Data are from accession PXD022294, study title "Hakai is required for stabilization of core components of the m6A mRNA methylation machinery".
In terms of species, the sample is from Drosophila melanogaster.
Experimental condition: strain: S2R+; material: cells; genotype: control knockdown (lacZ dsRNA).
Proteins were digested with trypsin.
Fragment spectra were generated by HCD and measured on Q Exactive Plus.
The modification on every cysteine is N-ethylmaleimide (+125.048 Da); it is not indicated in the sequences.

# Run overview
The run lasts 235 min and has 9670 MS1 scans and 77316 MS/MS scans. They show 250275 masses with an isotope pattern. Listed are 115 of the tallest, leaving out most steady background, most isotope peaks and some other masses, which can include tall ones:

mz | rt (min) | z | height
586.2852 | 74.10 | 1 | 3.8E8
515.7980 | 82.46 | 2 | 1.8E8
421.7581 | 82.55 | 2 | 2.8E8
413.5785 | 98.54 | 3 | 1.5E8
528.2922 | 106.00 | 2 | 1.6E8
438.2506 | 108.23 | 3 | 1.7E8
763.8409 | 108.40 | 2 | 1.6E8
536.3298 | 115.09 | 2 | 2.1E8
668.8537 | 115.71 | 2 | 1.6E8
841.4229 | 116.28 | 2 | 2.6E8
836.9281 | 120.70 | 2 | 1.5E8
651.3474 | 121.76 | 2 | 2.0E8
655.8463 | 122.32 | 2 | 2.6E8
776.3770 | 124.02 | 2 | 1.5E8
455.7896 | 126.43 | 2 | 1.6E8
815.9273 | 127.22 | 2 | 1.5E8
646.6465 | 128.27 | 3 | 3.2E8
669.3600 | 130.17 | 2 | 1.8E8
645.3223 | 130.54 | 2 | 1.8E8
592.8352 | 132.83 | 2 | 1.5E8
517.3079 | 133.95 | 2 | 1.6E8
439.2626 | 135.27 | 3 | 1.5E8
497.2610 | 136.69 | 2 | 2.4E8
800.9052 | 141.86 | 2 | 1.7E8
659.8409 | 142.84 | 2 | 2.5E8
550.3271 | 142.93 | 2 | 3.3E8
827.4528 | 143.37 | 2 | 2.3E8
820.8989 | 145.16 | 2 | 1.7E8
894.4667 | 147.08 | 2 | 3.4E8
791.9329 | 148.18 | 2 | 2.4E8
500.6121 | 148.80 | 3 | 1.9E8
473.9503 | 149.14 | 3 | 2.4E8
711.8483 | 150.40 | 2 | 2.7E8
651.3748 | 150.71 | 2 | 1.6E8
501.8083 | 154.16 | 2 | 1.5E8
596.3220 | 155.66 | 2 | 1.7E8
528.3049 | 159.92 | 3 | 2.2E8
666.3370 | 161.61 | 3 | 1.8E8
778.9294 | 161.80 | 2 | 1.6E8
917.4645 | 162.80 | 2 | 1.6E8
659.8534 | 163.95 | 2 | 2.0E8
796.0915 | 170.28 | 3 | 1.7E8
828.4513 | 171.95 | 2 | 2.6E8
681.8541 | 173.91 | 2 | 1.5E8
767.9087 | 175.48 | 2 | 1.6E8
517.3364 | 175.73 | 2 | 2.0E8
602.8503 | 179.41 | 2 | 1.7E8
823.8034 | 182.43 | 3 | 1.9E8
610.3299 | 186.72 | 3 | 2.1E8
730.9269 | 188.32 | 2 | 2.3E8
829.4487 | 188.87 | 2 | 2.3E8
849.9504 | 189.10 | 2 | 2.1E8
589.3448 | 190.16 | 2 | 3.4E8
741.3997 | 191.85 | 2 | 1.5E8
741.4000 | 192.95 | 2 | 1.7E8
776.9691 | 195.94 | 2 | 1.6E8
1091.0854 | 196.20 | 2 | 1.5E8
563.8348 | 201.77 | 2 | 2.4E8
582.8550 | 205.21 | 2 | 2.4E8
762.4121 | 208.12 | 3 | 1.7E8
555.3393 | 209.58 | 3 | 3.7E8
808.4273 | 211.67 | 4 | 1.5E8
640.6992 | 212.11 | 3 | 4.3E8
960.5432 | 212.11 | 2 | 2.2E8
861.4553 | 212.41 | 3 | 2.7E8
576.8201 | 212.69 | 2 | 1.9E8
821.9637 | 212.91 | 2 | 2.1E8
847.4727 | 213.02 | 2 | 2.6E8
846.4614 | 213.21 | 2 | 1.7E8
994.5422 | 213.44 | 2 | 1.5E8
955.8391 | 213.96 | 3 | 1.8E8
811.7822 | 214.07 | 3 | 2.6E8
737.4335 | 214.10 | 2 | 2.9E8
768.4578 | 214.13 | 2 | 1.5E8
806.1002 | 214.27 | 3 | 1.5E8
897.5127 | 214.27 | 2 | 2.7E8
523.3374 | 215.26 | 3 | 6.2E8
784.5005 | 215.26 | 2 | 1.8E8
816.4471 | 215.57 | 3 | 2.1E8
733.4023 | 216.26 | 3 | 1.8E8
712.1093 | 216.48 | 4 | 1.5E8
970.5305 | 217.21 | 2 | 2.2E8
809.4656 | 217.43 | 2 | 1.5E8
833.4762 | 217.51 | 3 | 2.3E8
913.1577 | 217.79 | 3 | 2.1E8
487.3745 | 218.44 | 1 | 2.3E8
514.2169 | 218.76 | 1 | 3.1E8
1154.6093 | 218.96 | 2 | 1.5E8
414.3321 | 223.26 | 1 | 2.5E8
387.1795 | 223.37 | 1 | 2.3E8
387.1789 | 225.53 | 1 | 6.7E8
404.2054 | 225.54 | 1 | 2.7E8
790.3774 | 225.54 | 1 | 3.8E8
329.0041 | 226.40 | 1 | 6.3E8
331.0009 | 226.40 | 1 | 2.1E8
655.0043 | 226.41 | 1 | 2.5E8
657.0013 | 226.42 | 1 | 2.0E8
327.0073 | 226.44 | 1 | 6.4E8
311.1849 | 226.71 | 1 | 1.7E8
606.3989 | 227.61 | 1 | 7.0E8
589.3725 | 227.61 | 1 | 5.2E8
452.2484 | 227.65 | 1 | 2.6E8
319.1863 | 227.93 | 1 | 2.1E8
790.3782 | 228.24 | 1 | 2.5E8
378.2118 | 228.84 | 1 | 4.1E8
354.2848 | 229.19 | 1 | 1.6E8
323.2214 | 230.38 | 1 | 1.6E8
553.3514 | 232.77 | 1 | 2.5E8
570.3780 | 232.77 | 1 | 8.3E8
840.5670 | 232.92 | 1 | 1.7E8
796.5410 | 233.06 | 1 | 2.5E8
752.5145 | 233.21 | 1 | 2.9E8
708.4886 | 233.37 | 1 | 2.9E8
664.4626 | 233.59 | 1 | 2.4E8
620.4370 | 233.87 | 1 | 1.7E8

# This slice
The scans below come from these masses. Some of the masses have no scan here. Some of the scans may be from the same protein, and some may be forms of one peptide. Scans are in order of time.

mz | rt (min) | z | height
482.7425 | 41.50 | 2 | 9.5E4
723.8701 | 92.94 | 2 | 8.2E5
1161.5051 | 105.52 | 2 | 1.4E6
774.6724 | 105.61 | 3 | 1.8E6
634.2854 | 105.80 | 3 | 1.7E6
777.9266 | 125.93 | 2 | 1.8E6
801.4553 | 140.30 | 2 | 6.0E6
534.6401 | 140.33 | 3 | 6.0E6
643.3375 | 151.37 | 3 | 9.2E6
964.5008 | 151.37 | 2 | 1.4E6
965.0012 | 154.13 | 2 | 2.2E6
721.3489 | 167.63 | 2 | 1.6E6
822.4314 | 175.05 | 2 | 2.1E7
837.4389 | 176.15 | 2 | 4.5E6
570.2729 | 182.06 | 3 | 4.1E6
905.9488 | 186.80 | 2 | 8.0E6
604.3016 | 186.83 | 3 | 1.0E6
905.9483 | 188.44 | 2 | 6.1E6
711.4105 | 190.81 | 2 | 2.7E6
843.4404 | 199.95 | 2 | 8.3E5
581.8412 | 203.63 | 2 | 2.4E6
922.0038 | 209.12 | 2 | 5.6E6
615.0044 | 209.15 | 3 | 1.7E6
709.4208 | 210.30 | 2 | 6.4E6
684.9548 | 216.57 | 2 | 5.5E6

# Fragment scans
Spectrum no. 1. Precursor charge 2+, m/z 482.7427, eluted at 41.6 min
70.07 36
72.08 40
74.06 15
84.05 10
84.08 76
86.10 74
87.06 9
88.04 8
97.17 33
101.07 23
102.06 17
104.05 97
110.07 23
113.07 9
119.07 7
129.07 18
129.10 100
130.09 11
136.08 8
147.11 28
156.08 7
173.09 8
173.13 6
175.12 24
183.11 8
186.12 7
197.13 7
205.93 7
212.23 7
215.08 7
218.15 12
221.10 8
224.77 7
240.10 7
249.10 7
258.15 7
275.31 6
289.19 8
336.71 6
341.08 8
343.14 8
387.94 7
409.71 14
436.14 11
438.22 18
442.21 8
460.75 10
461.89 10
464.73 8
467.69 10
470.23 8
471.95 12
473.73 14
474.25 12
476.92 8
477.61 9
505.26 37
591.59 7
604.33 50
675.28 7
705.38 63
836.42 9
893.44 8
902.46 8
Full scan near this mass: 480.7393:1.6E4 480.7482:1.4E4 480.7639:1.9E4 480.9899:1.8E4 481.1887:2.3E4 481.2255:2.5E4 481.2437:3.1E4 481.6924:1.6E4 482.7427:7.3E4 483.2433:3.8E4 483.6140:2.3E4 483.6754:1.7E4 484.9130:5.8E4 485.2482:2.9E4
Fragment matches: 147.11: y1 +K, 218.15: y2 +A, 289.19: y3 +A, 505.26: y5 +SE, 604.33: y6 +V, 705.38: y7 +T, 836.42: y8 +M, 893.44: y9 +G, 129.07: b2 +AG, 129.10: y1-H2O, 130.09: y1-NH3, 409.71: y8-H2O²⁺, 438.22: y9-H2O²⁺, 343.14: b4-H2O, 442.21: b5-H2O, 101.07: a2, 473.73: prec-H2O²⁺, 72.08: Imm-V, 74.06: Imm-T, 84.05: Imm-E-H2O, 84.08: Imm-K-NH3, 102.06: Imm-E, 104.05: Imm-M
Peptide call: AGMTVSEAAK [0.99]

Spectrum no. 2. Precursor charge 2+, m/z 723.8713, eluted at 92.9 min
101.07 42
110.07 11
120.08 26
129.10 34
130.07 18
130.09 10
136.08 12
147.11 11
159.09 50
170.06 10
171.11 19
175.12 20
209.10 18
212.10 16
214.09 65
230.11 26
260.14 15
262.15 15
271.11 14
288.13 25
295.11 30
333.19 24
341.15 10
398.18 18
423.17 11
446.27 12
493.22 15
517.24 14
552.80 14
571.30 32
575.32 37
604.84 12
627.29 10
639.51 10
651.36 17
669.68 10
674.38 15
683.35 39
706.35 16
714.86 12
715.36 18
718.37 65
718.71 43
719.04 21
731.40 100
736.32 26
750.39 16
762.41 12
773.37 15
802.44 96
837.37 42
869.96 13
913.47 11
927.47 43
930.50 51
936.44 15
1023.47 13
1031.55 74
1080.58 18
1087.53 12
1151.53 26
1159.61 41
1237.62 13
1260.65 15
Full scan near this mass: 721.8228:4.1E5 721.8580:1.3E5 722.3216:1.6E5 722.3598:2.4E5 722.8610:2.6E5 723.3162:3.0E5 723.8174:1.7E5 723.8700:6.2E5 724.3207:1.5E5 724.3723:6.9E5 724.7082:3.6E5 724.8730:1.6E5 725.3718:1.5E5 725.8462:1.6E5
Fragment matches: 175.12: y1 +R, 262.15: y2 +S, 333.19: y3 +A, 446.27: y4 +I, 575.32: y5 +E, 674.38: y6 +V, 731.40: y7 +G, 802.44: y8 +A, 930.50: y9 +Q, 1031.55: y10 +T, 1159.61: y11 +Q, 1260.65: y12 +T, 288.13: b2 +WT, 517.24: b4 +QT, 913.47: y9-NH3, 571.30: y11-H2O²⁺, 398.18: b3-H2O, 627.29: b5-H2O, 260.14: a2, 714.86: prec-H2O²⁺, 212.10: int TQ-H2O, 230.11: int TQ, 101.07: Imm-Q, 159.09: Imm-W, 715.36: prec-H2O²⁺ isotope
Peptide call: WTQTQAGVEIASR [0.99]

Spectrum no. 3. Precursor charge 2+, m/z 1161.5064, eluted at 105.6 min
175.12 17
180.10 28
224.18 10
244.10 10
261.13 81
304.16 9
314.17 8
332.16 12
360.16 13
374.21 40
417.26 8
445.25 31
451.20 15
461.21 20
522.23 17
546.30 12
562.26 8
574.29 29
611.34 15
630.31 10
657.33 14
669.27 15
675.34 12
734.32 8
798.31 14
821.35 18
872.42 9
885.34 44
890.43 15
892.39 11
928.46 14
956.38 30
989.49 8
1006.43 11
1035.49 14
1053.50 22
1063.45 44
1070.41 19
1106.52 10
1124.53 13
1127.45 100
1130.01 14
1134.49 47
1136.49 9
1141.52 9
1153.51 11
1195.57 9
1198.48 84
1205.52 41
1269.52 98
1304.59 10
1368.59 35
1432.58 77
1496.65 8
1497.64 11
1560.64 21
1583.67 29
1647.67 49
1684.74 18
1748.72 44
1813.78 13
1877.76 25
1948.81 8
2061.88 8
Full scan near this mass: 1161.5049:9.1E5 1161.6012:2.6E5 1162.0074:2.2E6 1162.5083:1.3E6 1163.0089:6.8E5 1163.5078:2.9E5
Fragment matches: 175.12: y1 +R, 304.16: y2 +E, 669.27: y5 +MAM(+31.99), 798.31: y6 +E, 885.34: y7 +S, 956.38: y8 +A, 1127.45: y10 +GN, 1198.48: y11 +A, 1269.52: y12 +A, 1432.58: y13 +Y, 1560.64: y14 +Q, 1647.67: y15 +S, 1748.72: y16 +T, 1877.76: y17 +E, 1948.81: y18 +A, 2061.88: y19 +L, 261.13: b2 +LM(+15.99), 374.21: b3 +L, 445.25: b4 +A, 574.29: b5 +E, 675.34: b6 +T, 890.43: b8 +SQ, 1053.50: b9 +Y, 1124.53: b10 +A, 1195.57: b11 +A, 611.34: b6-CH4SO, 657.33: b6-H2O, 872.42: b8-H2O, 989.49: b9-CH4SO, 1035.49: b9-H2O, 1106.52: b10-H2O, 417.26: a4, 546.30: a5, 314.17: int LAE, 332.16: int M(+15.99)LA, 461.21: int M(+15.99)LAE
Peptide call: LM(+15.99)LAETSQYAAGNASEMAM(+31.99)ER [0.55]; else LM(+15.99)LAETSQYAAGNASEM(+31.99)AMER [0.35]

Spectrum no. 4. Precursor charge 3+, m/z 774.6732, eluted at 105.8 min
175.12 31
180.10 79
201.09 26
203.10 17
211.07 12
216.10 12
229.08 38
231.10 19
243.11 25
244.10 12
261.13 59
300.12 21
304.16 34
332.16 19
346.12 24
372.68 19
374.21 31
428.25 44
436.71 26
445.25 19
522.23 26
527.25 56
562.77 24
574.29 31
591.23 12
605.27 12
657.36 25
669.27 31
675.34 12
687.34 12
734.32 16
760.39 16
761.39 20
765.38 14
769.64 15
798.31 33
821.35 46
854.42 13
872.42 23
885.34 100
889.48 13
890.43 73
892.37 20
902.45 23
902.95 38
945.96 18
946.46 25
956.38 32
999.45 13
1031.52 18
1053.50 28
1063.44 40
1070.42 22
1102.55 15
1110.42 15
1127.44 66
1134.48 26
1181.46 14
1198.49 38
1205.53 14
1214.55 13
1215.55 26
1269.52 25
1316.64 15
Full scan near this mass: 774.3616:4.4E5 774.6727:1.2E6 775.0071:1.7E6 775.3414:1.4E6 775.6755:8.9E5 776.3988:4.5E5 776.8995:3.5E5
Fragment matches: 175.12: y1 +R, 304.16: y2 +E, 669.27: y5 +M(+31.99)AM, 798.31: y6 +E, 885.34: y7 +S, 956.38: y8 +A, 1070.42: y9 +N, 1127.44: y10 +G, 1198.49: y11 +A, 1269.52: y12 +A, 261.13: b2 +LM(+15.99), 374.21: b3 +L, 445.25: b4 +A, 574.29: b5 +E, 675.34: b6 +T, 890.43: b8 +SQ, 1053.50: b9 +Y, 1110.42: y10-NH3, 1181.46: y11-NH3, 591.23: y11-NH3²⁺, 872.42: b8-H2O, 201.09: int AE, 203.10: int ET-CO, 216.10: int SQ, 231.10: int ET, 243.11: int AGN, 332.16: int M(+15.99)LA
Peptide call: LM(+15.99)LAETSQYAAGNASEM(+31.99)AMER [0.45]; else LM(+15.99)LAETSQYAAGNASEMAM(+31.99)ER [0.40]

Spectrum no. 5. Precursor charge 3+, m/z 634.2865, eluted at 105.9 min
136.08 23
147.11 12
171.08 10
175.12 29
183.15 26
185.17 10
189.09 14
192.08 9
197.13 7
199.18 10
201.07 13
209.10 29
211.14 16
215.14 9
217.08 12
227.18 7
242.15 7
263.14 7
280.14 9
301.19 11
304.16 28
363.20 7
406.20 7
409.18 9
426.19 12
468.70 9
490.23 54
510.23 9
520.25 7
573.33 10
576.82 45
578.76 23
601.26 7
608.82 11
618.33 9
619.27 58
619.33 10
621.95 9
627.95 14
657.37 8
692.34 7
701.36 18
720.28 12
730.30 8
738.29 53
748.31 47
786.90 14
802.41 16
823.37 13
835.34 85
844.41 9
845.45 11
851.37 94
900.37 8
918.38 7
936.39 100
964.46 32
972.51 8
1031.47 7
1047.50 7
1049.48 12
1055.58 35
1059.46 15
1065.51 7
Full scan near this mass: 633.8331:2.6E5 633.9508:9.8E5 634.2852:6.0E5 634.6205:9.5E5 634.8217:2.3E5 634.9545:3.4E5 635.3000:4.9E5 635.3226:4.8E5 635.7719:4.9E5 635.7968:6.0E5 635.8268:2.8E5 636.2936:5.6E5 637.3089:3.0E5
Fragment matches: 175.12: y1 +R, 304.16: y2 +E, 490.23: y4 +GE, 619.27: y5 +E, 748.31: y6 +E, 835.34: y7 +S, 936.39: y8 +T, 468.70: y8²⁺, 1049.48: y9 +L, 209.10: b2 +AH, 280.14: b3 +A, 409.18: b4 +E, 510.23: b5 +T, 738.29: b6 +C, 851.37: b7 +L, 426.19: b7²⁺, 964.46: b8 +L, 1065.51: b9 +T, 601.26: y5-H2O, 730.30: y6-H2O, 918.38: y8-H2O, 1031.47: y9-H2O, 720.28: b6-H2O, 1047.50: b9-H2O, 823.37: a7, 627.95: prec-H2O³⁺, 171.08: int TS-H2O, 189.09: int TS, 197.13: int LT-H2O, 199.18: int LL-CO, 215.14: int LT, 217.08: int SE, 227.18: int LL
Peptide call: AHAETCLLTSEEGEER isolated at M+1 [0.99]

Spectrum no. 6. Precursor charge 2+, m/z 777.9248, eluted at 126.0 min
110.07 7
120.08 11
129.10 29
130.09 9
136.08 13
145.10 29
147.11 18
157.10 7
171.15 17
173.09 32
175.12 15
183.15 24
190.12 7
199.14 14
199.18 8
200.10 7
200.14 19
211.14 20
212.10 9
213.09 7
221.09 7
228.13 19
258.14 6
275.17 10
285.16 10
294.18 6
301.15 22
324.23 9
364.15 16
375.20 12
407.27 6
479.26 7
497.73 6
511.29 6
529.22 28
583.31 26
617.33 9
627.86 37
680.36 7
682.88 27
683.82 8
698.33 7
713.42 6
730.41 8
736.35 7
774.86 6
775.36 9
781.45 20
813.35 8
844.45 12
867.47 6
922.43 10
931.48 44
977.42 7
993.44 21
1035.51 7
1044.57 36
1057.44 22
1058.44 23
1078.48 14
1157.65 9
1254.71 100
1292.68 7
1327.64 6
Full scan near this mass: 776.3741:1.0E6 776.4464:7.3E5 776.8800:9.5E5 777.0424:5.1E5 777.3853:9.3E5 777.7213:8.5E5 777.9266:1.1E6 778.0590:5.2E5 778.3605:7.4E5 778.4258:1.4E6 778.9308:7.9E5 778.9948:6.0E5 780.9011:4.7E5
Fragment matches: 147.11: y1 +K, 275.17: y2 +Q, 617.33: y5 +NDI, 730.41: y6 +L, 844.45: y7 +N, 931.48: y8 +S, 1044.57: y9 +I, 1157.65: y10 +I, 1254.71: y11 +P, 627.86: y11²⁺, 173.09: b2 +TA, 301.15: b3 +Q, 511.29: b5 +PI, 129.10: y1-H2O, 130.09: y1-NH3, 258.14: y2-NH3, 682.88: y12-H2O²⁺, 145.10: a2, 183.15: int PI-CO, 200.10: int AQ, 200.14: int NL-CO, 211.14: int PI, 228.13: int NL, 324.23: int PII
Peptide call: TAQPIISNLNDIQK [0.99]

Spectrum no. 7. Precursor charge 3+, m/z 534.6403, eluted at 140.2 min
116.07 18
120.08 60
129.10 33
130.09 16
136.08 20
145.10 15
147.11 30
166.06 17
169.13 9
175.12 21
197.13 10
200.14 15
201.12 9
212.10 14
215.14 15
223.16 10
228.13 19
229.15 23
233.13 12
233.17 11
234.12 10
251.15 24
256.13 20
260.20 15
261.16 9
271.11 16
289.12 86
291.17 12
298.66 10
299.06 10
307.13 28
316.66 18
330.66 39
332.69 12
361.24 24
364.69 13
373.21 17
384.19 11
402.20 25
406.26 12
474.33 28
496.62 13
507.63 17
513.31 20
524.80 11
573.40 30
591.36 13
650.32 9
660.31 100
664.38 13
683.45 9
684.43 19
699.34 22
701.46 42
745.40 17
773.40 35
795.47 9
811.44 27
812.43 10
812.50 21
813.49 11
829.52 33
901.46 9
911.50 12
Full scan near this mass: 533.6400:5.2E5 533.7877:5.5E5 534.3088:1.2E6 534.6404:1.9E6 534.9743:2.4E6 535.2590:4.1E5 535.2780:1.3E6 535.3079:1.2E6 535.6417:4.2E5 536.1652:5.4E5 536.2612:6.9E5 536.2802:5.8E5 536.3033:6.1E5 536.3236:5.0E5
Fragment matches: 147.11: y1 +K, 260.20: y2 +I, 361.24: y3 +T, 474.33: y4 +L, 573.40: y5 +V, 701.46: y6 +Q, 829.52: y7 +Q, 660.31: b5, 330.66: b5²⁺, 773.40: b6 +I, 901.46: b7 +Q, 129.10: y1-H2O, 130.09: y1-NH3, 229.15: y4-NH3²⁺, 683.45: y6-H2O, 684.43: y6-NH3, 406.26: y7-H2O²⁺, 197.13: b2-CH4SO, 233.13: a2, 745.40: a6, 513.31: prec-CH4SO³⁺
Peptide call: M(+15.99)IRDQIQQVLTIK [0.99]

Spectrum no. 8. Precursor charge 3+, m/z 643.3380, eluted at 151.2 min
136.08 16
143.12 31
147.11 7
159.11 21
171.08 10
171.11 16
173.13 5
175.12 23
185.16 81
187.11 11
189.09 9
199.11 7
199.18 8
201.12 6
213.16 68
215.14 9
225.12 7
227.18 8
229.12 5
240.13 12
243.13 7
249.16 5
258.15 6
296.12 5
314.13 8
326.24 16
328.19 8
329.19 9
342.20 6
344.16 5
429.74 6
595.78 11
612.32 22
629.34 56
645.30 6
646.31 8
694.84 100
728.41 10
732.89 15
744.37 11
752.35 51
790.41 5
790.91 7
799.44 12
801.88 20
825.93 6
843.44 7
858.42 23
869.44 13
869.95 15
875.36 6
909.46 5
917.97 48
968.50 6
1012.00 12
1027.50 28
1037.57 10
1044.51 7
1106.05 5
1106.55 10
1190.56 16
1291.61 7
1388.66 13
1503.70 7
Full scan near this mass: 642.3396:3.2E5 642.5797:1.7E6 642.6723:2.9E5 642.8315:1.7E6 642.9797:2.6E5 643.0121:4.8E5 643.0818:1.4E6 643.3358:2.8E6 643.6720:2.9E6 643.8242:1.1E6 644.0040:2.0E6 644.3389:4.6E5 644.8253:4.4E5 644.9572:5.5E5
Fragment matches: 175.12: y1 +R, 629.34: y5, 728.41: y6 +V, 799.44: y7 +A, 1027.50: y8 +C, 1190.56: y9 +Y, 595.78: y9²⁺, 1291.61: y10 +T, 646.31: y10²⁺, 1388.66: y11 +P, 694.84: y11²⁺, 1503.70: y12 +D, 752.35: y12²⁺, 801.88: y13²⁺ +V, 858.42: y14²⁺ +L, 213.16: b2 +VL, 326.24: b3 +L, 612.32: y5-NH3, 185.16: a2, 143.12: int AV-CO, 171.11: int AV, 199.11: int PT, 199.18: int LL-CO, 227.18: int LL, 296.12: int DPT-H2O, 314.13: int DPT, 328.19: int LVD, 136.08: Imm-Y
Peptide call: VLLVDPTYCAVPNKDR [0.99]

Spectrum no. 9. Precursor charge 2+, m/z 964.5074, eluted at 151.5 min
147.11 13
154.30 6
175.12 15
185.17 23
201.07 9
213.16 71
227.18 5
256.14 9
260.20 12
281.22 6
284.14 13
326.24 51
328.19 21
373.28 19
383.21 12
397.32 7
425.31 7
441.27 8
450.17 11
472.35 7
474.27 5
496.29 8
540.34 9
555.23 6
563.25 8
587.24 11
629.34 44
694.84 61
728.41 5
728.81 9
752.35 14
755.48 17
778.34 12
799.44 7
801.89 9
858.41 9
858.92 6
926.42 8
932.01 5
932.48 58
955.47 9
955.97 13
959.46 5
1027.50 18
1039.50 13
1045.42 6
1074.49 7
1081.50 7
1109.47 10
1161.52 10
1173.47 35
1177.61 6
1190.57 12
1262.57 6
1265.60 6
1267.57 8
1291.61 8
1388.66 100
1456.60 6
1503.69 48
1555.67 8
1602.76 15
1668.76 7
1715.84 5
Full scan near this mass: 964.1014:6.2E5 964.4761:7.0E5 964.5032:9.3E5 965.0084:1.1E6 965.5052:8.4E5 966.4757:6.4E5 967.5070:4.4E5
Same neutral mass as scan 8, in a different charge state and at about the same time. The peaks in common include that scan's y8, y9, y10, y11, y11²⁺, y12, y12²⁺ and y13²⁺.
Fragment matches: 175.12: y1 +R, 629.34: y5, 728.41: y6 +V, 799.44: y7 +A, 1027.50: y8 +C, 1190.57: y9 +Y, 1291.61: y10 +T, 1388.66: y11 +P, 694.84: y11²⁺, 1503.69: y12 +D, 752.35: y12²⁺, 1602.76: y13 +V, 801.89: y13²⁺, 1715.84: y14 +L, 213.16: b2 +VL, 326.24: b3 +L, 425.31: b4 +V, 540.34: b5 +D, 185.17: a2, 397.32: a4, 227.18: int LL, 328.19: int LVD, 441.27: int LLVD
Peptide call: VLLVDPTYCAVPNKDR [0.90]

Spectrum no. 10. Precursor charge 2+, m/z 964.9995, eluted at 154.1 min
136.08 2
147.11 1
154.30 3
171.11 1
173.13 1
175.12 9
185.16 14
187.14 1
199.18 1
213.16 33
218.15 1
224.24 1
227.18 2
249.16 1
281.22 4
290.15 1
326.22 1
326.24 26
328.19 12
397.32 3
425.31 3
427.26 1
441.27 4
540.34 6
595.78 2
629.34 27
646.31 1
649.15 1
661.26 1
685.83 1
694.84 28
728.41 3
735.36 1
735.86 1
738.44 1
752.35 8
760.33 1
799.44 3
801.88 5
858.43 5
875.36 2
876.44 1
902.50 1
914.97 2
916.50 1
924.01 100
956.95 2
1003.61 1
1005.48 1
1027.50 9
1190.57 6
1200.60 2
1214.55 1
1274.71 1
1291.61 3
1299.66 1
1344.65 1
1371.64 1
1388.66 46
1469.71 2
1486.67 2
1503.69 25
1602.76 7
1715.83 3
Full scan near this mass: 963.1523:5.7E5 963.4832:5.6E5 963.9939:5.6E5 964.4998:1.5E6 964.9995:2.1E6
Fragment matches: 175.12: y1 +R, 290.15: y2 +D, 629.34: y5 +PNK, 728.41: y6 +V, 799.44: y7 +A, 1027.50: y8 +C, 1190.57: y9 +Y, 595.78: y9²⁺, 1291.61: y10 +T, 646.31: y10²⁺, 1388.66: y11 +P, 694.84: y11²⁺, 1503.69: y12 +D, 752.35: y12²⁺, 1602.76: y13 +V, 801.88: y13²⁺, 1715.83: y14 +L, 858.43: y14²⁺, 914.97: y15²⁺ +L, 213.16: b2 +VL, 326.24: b3 +L, 425.31: b4 +V, 540.34: b5 +D, 738.44: b7 +PT, 1200.60: b10 +YCA, 1299.66: b11 +V, 1371.64: y11-NH3, 685.83: y11-H2O²⁺, 1486.67: y12-NH3, 185.16: a2, 397.32: a4, 171.11: int AV, 199.18: int LL-CO, 227.18: int LL, 328.19: int LVD, 441.27: int LLVD, 661.26: int PTYCA, 760.33: int PTYCAV, 136.08: Imm-Y
Peptide call: VLLVDPTYCAVPNKDR isolated at M+1 [0.99]

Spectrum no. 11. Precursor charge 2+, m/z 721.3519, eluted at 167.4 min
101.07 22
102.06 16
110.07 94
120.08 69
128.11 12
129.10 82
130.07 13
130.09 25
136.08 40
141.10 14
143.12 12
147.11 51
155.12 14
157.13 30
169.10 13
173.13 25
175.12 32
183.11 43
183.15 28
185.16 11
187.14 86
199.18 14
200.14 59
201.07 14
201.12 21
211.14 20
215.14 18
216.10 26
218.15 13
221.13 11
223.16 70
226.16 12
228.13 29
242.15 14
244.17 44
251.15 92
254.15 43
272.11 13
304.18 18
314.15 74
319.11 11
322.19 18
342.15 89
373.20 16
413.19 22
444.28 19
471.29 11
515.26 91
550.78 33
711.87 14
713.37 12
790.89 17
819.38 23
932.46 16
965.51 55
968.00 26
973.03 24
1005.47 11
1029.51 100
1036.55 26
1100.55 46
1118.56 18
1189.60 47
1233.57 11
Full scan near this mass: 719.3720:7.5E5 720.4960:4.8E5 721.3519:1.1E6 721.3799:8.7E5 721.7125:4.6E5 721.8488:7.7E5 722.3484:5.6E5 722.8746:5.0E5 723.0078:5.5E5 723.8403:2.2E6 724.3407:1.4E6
Fragment matches: 147.11: y1 +K, 444.28: y4 +PSL, 819.38: y6 +CM(+15.99), 932.46: y7 +L, 1029.51: y8 +P, 515.26: y8²⁺, 1100.55: y9 +A, 550.78: y9²⁺, 342.15: b2 +LC, 413.19: b3 +A, 129.10: y1-H2O, 130.09: y1-NH3, 965.51: y8-CH4SO, 1036.55: y9-CH4SO, 314.15: a2
Peptide call: LCAPLCM(+15.99)PSLK [0.90]

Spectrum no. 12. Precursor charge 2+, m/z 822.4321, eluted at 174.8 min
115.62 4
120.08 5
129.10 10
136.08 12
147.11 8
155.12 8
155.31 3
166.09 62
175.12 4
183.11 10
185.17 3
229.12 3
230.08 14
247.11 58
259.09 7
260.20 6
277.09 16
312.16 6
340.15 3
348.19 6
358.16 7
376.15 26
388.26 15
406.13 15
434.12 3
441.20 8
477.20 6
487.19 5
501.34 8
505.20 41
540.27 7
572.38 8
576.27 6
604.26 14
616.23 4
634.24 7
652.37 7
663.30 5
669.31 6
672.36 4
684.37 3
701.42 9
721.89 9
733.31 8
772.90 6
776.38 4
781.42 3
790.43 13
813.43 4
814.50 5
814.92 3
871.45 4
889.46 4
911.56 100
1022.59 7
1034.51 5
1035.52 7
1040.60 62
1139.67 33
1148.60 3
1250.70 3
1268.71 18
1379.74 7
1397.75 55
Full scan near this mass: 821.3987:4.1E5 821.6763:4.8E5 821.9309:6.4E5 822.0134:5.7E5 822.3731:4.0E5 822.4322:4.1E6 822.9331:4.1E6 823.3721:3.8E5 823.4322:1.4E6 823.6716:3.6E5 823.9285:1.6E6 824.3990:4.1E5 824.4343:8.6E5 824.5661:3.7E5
Fragment matches: 147.11: y1 +K, 260.20: y2 +L, 388.26: y4 +GA, 501.34: y5 +L, 572.38: y6 +A, 701.42: y7 +E, 814.50: y8 +I, 911.56: y9 +P, 1040.60: y10 +E, 1139.67: y11 +V, 1268.71: y12 +E, 1397.75: y13 +E, 772.90: y14²⁺ +M(+15.99), 247.11: b2 +VM(+15.99), 376.15: b3 +E, 505.20: b4 +E, 604.26: b5 +V, 733.31: b6 +E, 129.10: y1-H2O, 1022.59: y10-H2O, 1250.70: y12-H2O, 1379.74: y13-H2O, 183.11: b2-CH4SO, 312.16: b3-CH4SO, 441.20: b4-CH4SO, 487.19: b4-H2O, 540.27: b5-CH4SO, 669.31: b6-CH4SO, 477.20: a4, 576.27: a5, 790.43: prec-CH4SO²⁺, 813.43: prec-H2O²⁺, 229.12: int EV, 259.09: int EE, 277.09: int M(+15.99)E, 340.15: int EEV-H2O, 358.16: int EEV, 406.13: int M(+15.99)EE
Peptide call: VM(+15.99)EEVEPIEALGALK [0.99]

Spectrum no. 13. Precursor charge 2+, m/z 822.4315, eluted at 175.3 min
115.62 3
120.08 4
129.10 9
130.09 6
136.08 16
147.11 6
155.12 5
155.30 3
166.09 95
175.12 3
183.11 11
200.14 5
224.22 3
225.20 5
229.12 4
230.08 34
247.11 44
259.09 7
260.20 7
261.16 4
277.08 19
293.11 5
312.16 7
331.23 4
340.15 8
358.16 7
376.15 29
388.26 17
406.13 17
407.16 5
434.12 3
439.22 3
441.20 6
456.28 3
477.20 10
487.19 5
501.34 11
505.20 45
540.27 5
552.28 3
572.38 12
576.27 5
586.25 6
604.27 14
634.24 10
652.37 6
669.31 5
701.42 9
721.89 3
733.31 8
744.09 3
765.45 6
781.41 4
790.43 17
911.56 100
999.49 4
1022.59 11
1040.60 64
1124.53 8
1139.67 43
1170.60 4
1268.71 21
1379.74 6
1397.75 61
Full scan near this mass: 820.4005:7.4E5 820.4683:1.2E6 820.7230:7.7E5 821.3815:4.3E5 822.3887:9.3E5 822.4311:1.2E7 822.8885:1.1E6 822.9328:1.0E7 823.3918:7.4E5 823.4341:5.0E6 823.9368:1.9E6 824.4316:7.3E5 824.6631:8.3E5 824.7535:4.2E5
Same precursor as scan 12 and at about the same time. Recurring here: scan 12's y5, y6, y7, y9, y10, y11, y12 and y13.
Fragment matches: 147.11: y1 +K, 260.20: y2 +L, 331.23: y3 +A, 388.26: y4 +G, 501.34: y5 +L, 572.38: y6 +A, 701.42: y7 +E, 911.56: y9 +PI, 456.28: y9²⁺, 1040.60: y10 +E, 1139.67: y11 +V, 1268.71: y12 +E, 1397.75: y13 +E, 247.11: b2 +VM(+15.99), 376.15: b3 +E, 505.20: b4 +E, 604.27: b5 +V, 733.31: b6 +E, 129.10: y1-H2O, 130.09: y1-NH3, 1022.59: y10-H2O, 1379.74: y13-H2O, 183.11: b2-CH4SO, 312.16: b3-CH4SO, 441.20: b4-CH4SO, 487.19: b4-H2O, 540.27: b5-CH4SO, 586.25: b5-H2O, 669.31: b6-CH4SO, 477.20: a4, 576.27: a5, 790.43: prec-CH4SO²⁺, 229.12: int EV, 259.09: int EE, 277.08: int M(+15.99)E, 340.15: int EEV-H2O, 358.16: int EEV, 406.13: int M(+15.99)EE
Peptide call: VM(+15.99)EEVEPIEALGALK [0.99]

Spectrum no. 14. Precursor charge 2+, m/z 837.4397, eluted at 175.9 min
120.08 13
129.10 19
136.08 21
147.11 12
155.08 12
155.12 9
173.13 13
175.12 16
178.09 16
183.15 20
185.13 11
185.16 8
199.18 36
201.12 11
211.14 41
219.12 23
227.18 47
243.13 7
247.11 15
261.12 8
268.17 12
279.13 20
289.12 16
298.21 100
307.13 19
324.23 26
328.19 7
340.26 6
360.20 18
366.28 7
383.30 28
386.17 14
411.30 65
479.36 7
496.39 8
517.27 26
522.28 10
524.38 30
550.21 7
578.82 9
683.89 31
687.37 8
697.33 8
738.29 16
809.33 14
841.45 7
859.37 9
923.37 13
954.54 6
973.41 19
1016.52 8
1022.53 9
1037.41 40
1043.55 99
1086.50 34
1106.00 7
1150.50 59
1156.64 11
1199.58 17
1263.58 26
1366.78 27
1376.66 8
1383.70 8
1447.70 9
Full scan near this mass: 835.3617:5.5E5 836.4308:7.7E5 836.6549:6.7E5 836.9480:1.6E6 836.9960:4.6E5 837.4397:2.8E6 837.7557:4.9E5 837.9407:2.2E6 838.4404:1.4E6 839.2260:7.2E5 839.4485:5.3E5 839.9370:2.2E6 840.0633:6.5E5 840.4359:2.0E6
Fragment matches: 175.12: y1 +R, 550.21: y3 +CM(+15.99), 738.29: y5 +ST, 809.33: y6 +A, 923.37: y7 +N, 1037.41: y8 +N, 1150.50: y9 +L, 1263.58: y10 +I, 1376.66: y11 +L, 1447.70: y12 +A, 227.18: b2 +IL, 298.21: b3 +A, 411.30: b4 +L, 524.38: b5 +I, 859.37: y7-CH4SO, 973.41: y8-CH4SO, 1086.50: y9-CH4SO, 1199.58: y10-CH4SO, 1383.70: y12-CH4SO, 199.18: a2, 383.30: a4, 496.39: a5, 340.26: int LIL
Peptide call: ILALILNNASTCM(+15.99)R [0.99]

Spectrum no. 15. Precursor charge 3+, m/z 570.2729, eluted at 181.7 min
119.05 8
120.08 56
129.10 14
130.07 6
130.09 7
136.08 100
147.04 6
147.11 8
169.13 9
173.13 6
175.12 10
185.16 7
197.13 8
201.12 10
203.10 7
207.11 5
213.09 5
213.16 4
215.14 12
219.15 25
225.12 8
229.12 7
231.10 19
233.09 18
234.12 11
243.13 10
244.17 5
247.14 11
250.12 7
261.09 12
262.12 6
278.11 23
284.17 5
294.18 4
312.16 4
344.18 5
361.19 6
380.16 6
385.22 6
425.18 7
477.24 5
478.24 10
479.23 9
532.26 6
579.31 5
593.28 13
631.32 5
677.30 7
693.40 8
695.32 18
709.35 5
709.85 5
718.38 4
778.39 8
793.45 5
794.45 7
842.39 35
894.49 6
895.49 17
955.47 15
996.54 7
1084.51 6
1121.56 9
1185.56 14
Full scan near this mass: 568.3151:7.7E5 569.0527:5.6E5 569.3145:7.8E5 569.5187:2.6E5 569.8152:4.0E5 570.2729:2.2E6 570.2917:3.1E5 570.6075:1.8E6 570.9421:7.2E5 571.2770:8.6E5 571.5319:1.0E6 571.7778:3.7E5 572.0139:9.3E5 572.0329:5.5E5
Fragment matches: 147.11: y1 +K, 284.17: y2 +H, 385.22: y3 +T, 532.26: y4 +M(+15.99), 695.32: y5 +Y, 842.39: y6 +F, 955.47: y7 +I, 478.24: y7²⁺, 1084.51: y8 +E, 1185.56: y9 +T, 593.28: y9²⁺, 278.11: b2 +YN, 425.18: b3 +F, 129.10: y1-H2O, 130.09: y1-NH3, 631.32: y5-CH4SO, 677.30: y5-H2O, 778.39: y6-CH4SO, 1121.56: y9-CH4SO, 261.09: b2-NH3, 250.12: a2, 173.13: int VT-CO, 201.12: int VT, 203.10: int TE-CO, 213.09: int TE-H2O, 215.14: int EI-CO, 219.15: int FV-CO, 225.12: int EI-H2O, 231.10: int TE, 234.12: int NF-CO, 243.13: int EI, 247.14: int FV, 262.12: int NF, 344.18: int TEI, 361.19: int NFV, 477.24: int FVTE, 120.08: Imm-F, 136.08: Imm-Y
Peptide call: YNFVTEIFYM(+15.99)THK [0.99]

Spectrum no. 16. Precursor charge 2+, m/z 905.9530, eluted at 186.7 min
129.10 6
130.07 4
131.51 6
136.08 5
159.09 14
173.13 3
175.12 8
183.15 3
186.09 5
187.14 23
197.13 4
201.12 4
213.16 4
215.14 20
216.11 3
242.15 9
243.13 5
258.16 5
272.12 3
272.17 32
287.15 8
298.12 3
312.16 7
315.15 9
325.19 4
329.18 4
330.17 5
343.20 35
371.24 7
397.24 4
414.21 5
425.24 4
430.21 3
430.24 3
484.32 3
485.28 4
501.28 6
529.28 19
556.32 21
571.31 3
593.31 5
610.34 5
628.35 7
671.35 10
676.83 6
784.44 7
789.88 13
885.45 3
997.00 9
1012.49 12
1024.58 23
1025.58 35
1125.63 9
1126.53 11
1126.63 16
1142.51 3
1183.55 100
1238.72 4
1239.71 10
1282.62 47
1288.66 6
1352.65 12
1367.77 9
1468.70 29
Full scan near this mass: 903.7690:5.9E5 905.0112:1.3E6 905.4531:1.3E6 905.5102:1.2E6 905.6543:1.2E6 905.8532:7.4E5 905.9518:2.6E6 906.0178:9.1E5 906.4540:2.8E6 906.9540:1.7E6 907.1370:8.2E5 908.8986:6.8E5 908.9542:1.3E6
Fragment matches: 175.12: y1 +R, 272.17: y2 +P, 371.24: y3 +V, 485.28: y4 +N, 556.32: y5 +A, 671.35: y6 +D, 784.44: y7 +L, 1012.49: y8 +C, 1126.53: y9 +N, 1183.55: y10 +G, 1282.62: y11 +V, 1468.70: y12 +W, 215.14: b2 +TL, 343.20: b3 +Q, 529.28: b4 +W, 628.35: b5 +V, 789.88: y13-H2O²⁺, 197.13: b2-H2O, 325.19: b3-H2O, 610.34: b5-H2O, 187.14: a2, 501.28: a4, 186.09: int AN, 242.15: int LQ, 287.15: int QW-CO, 315.15: int QW, 414.21: int QWV, 159.09: Imm-W
Peptide call: TLQWVGNCLDANVPR [0.99]

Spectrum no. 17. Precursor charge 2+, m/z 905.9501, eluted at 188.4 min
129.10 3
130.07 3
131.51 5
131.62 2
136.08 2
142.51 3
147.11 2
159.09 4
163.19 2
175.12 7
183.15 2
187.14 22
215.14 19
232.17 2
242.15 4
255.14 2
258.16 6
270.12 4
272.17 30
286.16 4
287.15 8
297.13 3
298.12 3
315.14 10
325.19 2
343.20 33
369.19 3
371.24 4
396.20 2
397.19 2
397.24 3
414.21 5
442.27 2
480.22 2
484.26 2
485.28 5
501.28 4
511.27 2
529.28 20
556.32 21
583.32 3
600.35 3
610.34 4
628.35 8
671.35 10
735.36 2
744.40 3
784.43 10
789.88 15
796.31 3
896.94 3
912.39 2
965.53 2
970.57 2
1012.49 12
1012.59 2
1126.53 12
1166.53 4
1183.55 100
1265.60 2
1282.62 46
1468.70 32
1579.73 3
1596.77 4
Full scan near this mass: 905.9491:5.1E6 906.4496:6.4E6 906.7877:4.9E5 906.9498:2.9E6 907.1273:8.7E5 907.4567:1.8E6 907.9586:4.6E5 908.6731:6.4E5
Same precursor as scan 16, but 2 min later. Shared peaks include scan 16's y5, y6, y7, y8, y9, y10, y11 and y12.
Fragment matches: 175.12: y1 +R, 272.17: y2 +P, 371.24: y3 +V, 485.28: y4 +N, 556.32: y5 +A, 671.35: y6 +D, 784.43: y7 +L, 1012.49: y8 +C, 1126.53: y9 +N, 1183.55: y10 +G, 1282.62: y11 +V, 1468.70: y12 +W, 1596.77: y13 +Q, 215.14: b2 +TL, 343.20: b3 +Q, 529.28: b4 +W, 628.35: b5 +V, 255.14: y2-NH3, 1166.53: y10-NH3, 1265.60: y11-NH3, 1579.73: y13-NH3, 789.88: y13-H2O²⁺, 325.19: b3-H2O, 511.27: b4-H2O, 610.34: b5-H2O, 187.14: a2, 501.28: a4, 600.35: a5, 896.94: prec-H2O²⁺, 242.15: int LQ, 258.16: int WV-CO, 286.16: int WV, 287.15: int QW-CO, 315.14: int QW, 414.21: int QWV, 159.09: Imm-W
Peptide call: TLQWVGNCLDANVPR [0.99]

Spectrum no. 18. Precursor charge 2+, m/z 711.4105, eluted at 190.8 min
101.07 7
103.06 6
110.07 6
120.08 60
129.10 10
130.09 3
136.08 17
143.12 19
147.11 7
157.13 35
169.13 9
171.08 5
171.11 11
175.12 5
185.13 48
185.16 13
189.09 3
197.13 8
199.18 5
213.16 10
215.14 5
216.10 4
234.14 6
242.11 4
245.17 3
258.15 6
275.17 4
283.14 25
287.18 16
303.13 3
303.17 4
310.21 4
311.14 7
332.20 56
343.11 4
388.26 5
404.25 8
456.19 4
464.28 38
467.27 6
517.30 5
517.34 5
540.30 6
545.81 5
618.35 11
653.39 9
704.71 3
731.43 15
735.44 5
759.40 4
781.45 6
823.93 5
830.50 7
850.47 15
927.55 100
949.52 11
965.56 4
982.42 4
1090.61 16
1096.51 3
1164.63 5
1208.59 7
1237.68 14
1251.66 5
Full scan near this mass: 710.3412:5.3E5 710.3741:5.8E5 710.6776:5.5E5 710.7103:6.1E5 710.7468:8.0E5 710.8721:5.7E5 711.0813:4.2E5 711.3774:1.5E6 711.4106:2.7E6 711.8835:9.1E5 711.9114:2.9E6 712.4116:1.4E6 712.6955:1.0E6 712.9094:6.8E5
Fragment matches: 147.11: y1 +K, 275.17: y2 +Q, 388.26: y3 +L, 517.30: y4 +E, 618.35: y5 +T, 731.43: y6 +L, 830.50: y7 +V, 927.55: y8 +P, 464.28: y8²⁺, 1090.61: y9 +Y, 545.81: y9²⁺, 1237.68: y10 +F, 185.13: b2 +AI, 332.20: b3 +F, 129.10: y1-H2O, 130.09: y1-NH3, 258.15: y2-NH3, 157.13: a2, 169.13: int PV-CO, 185.16: int VL-CO, 197.13: int PV, 213.16: int VL, 215.14: int LT, 283.14: int FY-CO, 310.21: int PVL, 311.14: int FY, 540.30: int PVLTE, 653.39: int PVLTEL, 101.07: Imm-Q, 120.08: Imm-F, 136.08: Imm-Y
Peptide call: AIFYPVLTELQK [0.90]

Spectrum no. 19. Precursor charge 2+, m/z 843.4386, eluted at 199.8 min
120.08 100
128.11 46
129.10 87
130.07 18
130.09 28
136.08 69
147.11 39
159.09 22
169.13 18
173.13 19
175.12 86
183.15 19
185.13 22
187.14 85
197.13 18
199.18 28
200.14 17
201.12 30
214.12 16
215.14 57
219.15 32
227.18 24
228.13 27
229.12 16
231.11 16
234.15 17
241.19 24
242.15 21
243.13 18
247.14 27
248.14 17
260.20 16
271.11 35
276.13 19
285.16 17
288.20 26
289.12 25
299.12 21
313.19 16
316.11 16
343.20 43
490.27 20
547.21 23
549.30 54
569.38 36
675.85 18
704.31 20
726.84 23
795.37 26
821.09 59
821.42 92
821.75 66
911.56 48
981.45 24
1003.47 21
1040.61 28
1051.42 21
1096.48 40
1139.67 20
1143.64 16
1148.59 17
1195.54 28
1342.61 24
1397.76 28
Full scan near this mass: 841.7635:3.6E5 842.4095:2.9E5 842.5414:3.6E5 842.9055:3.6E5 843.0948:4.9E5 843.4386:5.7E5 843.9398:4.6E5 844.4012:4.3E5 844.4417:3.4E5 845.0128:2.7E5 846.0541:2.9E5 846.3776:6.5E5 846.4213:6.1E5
Fragment matches: 147.11: y1 +K, 260.20: y2 +L, 911.56: y9, 1040.61: y10 +E, 1139.67: y11 +V, 1397.76: y13 +EE, 289.12: b2 +(+42.01)-VM(+15.99), 547.21: b4 +EE, 129.10: y1-H2O, 130.09: y1-NH3, 271.11: b2-H2O
Peptide call: (+42.01)-VM(+15.99)EEVEPIEALGALK [0.35]; else anything else [0.65]

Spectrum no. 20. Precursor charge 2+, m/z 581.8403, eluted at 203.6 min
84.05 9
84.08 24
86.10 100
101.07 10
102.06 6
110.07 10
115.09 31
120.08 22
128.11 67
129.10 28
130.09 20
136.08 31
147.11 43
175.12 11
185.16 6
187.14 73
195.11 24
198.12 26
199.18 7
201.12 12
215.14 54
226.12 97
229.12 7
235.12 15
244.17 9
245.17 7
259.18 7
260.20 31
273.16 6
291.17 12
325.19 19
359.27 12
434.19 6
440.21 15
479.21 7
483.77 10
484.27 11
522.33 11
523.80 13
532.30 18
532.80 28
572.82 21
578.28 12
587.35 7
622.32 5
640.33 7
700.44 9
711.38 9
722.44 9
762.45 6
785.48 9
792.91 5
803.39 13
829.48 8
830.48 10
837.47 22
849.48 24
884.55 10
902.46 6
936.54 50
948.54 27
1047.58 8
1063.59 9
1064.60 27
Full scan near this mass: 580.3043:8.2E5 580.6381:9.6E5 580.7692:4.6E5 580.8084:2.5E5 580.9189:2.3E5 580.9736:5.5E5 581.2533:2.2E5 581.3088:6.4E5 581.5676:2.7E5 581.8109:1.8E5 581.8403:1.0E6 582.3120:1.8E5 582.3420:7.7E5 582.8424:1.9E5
Fragment matches: 147.11: y1 +K, 260.20: y2 +L, 762.45: y6, 849.48: y7 +S, 948.54: y8 +V, 215.14: b2 +TL, 129.10: y1-H2O, 130.09: y1-NH3, 785.48: y7-CH4SO, 884.55: y8-CH4SO, 187.14: a2, 84.05: Imm-E-H2O, 84.08: Imm-K-NH3, 86.10: Imm-L/I, 102.06: Imm-E
Peptide call: TLVSEILM(+15.99)LK [0.99]

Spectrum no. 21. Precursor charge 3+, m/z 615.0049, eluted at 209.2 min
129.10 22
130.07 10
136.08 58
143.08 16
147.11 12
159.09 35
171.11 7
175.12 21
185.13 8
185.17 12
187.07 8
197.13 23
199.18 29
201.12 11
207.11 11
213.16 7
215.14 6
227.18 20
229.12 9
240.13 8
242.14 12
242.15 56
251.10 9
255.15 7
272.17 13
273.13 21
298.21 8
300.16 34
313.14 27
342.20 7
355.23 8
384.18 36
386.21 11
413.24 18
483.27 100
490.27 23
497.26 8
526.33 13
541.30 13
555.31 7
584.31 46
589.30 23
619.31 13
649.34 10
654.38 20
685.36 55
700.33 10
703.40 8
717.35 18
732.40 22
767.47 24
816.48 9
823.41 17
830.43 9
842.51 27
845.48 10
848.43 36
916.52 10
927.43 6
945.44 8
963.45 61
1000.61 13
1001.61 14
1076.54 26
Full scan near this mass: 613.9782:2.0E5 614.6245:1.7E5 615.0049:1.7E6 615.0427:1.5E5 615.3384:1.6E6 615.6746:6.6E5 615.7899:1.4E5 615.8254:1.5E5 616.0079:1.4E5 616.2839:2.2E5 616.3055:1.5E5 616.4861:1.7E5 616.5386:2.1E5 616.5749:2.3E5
Fragment matches: 175.12: y1 +R, 272.17: y2 +P, 386.21: y3 +N, 483.27: y4 +P, 242.14: y4²⁺, 584.31: y5 +T, 685.36: y6 +T, 848.43: y7 +Y, 963.45: y8 +D, 1076.54: y9 +I, 143.08: b2 +AA, 242.15: b3 +V, 355.23: b4 +L, 541.30: b6 +GE, 654.38: b7 +L, 767.47: b8 +L, 255.15: y2-NH3, 945.44: y8-H2O, 171.11: int AV, 185.17: int VL-CO, 187.07: int GE, 199.18: int LL-CO, 201.12: int ID-CO, 213.16: int VL, 227.18: int LL, 229.12: int ID, 300.16: int LGE, 342.20: int LID, 413.24: int LGEL, 136.08: Imm-Y
Peptide call: AAVLGELLIDYTTPNPR [0.99]

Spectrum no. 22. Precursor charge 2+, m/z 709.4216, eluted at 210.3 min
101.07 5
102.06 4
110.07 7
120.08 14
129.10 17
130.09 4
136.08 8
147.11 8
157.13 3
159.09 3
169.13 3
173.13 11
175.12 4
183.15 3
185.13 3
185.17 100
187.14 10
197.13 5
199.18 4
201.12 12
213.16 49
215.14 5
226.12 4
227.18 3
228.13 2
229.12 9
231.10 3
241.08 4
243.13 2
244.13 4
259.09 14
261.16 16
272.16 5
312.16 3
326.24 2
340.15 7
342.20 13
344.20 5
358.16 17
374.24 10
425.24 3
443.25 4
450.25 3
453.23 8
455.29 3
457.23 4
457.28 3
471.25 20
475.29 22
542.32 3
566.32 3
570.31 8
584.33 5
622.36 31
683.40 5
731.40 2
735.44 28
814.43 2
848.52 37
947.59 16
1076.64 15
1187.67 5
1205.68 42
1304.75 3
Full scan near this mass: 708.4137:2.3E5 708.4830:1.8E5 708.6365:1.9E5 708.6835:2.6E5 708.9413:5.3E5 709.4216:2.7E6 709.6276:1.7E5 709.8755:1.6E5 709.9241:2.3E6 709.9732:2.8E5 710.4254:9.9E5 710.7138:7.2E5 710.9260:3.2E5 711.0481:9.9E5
Fragment matches: 147.11: y1 +K, 261.16: y2 +N, 374.24: y3 +L, 475.29: y4 +T, 622.36: y5 +F, 735.44: y6 +L, 848.52: y7 +L, 947.59: y8 +V, 1076.64: y9 +E, 1205.68: y10 +E, 1304.75: y11 +V, 213.16: b2 +LV, 342.20: b3 +E, 471.25: b4 +E, 570.31: b5 +V, 683.40: b6 +L, 129.10: y1-H2O, 130.09: y1-NH3, 244.13: y2-NH3, 457.28: y4-H2O, 1187.67: y10-H2O, 453.23: b4-H2O, 185.17: a2, 443.25: a4, 542.32: a5, 187.14: int TL-CO, 197.13: int TL-H2O, 199.18: int LL-CO, 201.12: int VE-CO, 215.14: int TL, 227.18: int LL, 228.13: int LN, 229.12: int VE, 231.10: int EE-CO, 241.08: int EE-H2O, 259.09: int EE, 326.24: int VLL, 340.15: int VEE-H2O, 358.16: int VEE, 455.29: int EVLL, 457.23: int VEEV, 102.06: Imm-E, 120.08: Imm-F
Peptide call: LVEEVLLFTLNK [0.99]

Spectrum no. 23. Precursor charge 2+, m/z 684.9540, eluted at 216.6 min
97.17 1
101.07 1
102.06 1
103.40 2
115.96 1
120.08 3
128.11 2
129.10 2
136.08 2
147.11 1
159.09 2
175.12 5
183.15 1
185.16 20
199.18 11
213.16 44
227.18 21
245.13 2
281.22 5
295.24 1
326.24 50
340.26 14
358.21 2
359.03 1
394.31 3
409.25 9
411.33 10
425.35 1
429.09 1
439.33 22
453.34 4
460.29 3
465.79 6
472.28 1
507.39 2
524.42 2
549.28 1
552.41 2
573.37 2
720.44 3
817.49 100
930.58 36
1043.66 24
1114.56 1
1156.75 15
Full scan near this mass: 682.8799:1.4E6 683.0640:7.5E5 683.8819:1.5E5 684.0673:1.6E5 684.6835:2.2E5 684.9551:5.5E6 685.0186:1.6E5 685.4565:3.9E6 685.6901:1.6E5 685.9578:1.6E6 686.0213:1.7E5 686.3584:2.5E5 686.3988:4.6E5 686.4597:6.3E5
Fragment matches: 175.12: y1 +R, 460.29: y4 +SVV, 573.37: y5 +I, 720.44: y6 +F, 817.49: y7 +P, 409.25: y7²⁺, 930.58: y8 +L, 465.79: y8²⁺, 1043.66: y9 +I, 1156.75: y10 +L, 213.16: b2 +VL, 326.24: b3 +L, 439.33: b4 +I, 552.41: b5 +L, 185.16: a2, 411.33: a4, 524.42: a5, 199.18: int LL-CO, 227.18: int LL, 245.13: int PF, 340.26: int LLI, 358.21: int LPF, 453.34: int LLIL, 120.08: Imm-F
Peptide call: VLLILPFISVVR [0.99]

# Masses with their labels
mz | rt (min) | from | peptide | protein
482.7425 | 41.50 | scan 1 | AGMTVSEAAK | PolQ
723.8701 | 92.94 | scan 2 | WTQTQAGVEIASR | PolQ
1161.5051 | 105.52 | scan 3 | LM(+15.99)LAETSQYAAGNASEMAM(+31.99)ER (site uncertain) | Ube4A
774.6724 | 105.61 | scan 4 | LM(+15.99)LAETSQYAAGNASEM(+31.99)AMER (site uncertain) | Ube4A
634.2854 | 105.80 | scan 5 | AHAETCLLTSEEGEER isolated at M+1 | Ube4A
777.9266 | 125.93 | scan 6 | TAQPIISNLNDIQK | PolQ
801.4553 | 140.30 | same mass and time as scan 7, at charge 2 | M(+15.99)IRDQIQQVLTIK | Ube4A
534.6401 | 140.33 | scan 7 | M(+15.99)IRDQIQQVLTIK | Ube4A
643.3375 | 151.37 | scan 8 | VLLVDPTYCAVPNKDR | Ube4A
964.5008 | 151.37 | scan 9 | VLLVDPTYCAVPNKDR | Ube4A
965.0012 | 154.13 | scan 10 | VLLVDPTYCAVPNKDR isolated at M+1 | Ube4A
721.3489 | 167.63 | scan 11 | LCAPLCM(+15.99)PSLK | Ube4A
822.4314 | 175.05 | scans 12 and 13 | VM(+15.99)EEVEPIEALGALK | Ube4A
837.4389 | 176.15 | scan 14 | ILALILNNASTCM(+15.99)R | Ube4A
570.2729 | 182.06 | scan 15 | YNFVTEIFYM(+15.99)THK | Ube4A
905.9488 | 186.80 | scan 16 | TLQWVGNCLDANVPR | Ube4A
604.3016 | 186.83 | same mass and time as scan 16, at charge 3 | TLQWVGNCLDANVPR | Ube4A
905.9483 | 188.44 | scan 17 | TLQWVGNCLDANVPR | Ube4A
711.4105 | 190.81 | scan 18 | AIFYPVLTELQK | Ube4A
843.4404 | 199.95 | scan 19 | (+42.01)-VM(+15.99)EEVEPIEALGALK (only a guess) | Ube4A, if the peptide is right
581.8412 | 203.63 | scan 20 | TLVSEILM(+15.99)LK | PolQ
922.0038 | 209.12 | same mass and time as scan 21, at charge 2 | AAVLGELLIDYTTPNPR | Ube4A
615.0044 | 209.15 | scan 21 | AAVLGELLIDYTTPNPR | Ube4A
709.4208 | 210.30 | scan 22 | LVEEVLLFTLNK | Ube4A
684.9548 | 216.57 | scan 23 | VLLILPFISVVR | PolQ

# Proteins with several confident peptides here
- Scans 1, 2, 6, 20 and 23: 5 peptides of DNA polymerase theta (PolQ, O18475). These scans cover residues 263-272, 281-292, 991-1000, 1021-1033 and 1136-1149 of its 2059 residues.
- Scans 3, 4, 5, 7, 8, 9, 10, 11, 12, 13, 14, 15, 16, 17, 18, 21 and 22: 12 peptides of Ubiquitin conjugation factor E4 A (Ube4A, Q9U4F8). These scans cover residues 26-37, 71-91, 118-131, 171-197, 224-240, 312-326, 360-386, 396-411, 417-429 and 475-487 of its 993 residues. Scan 19 may belong here too.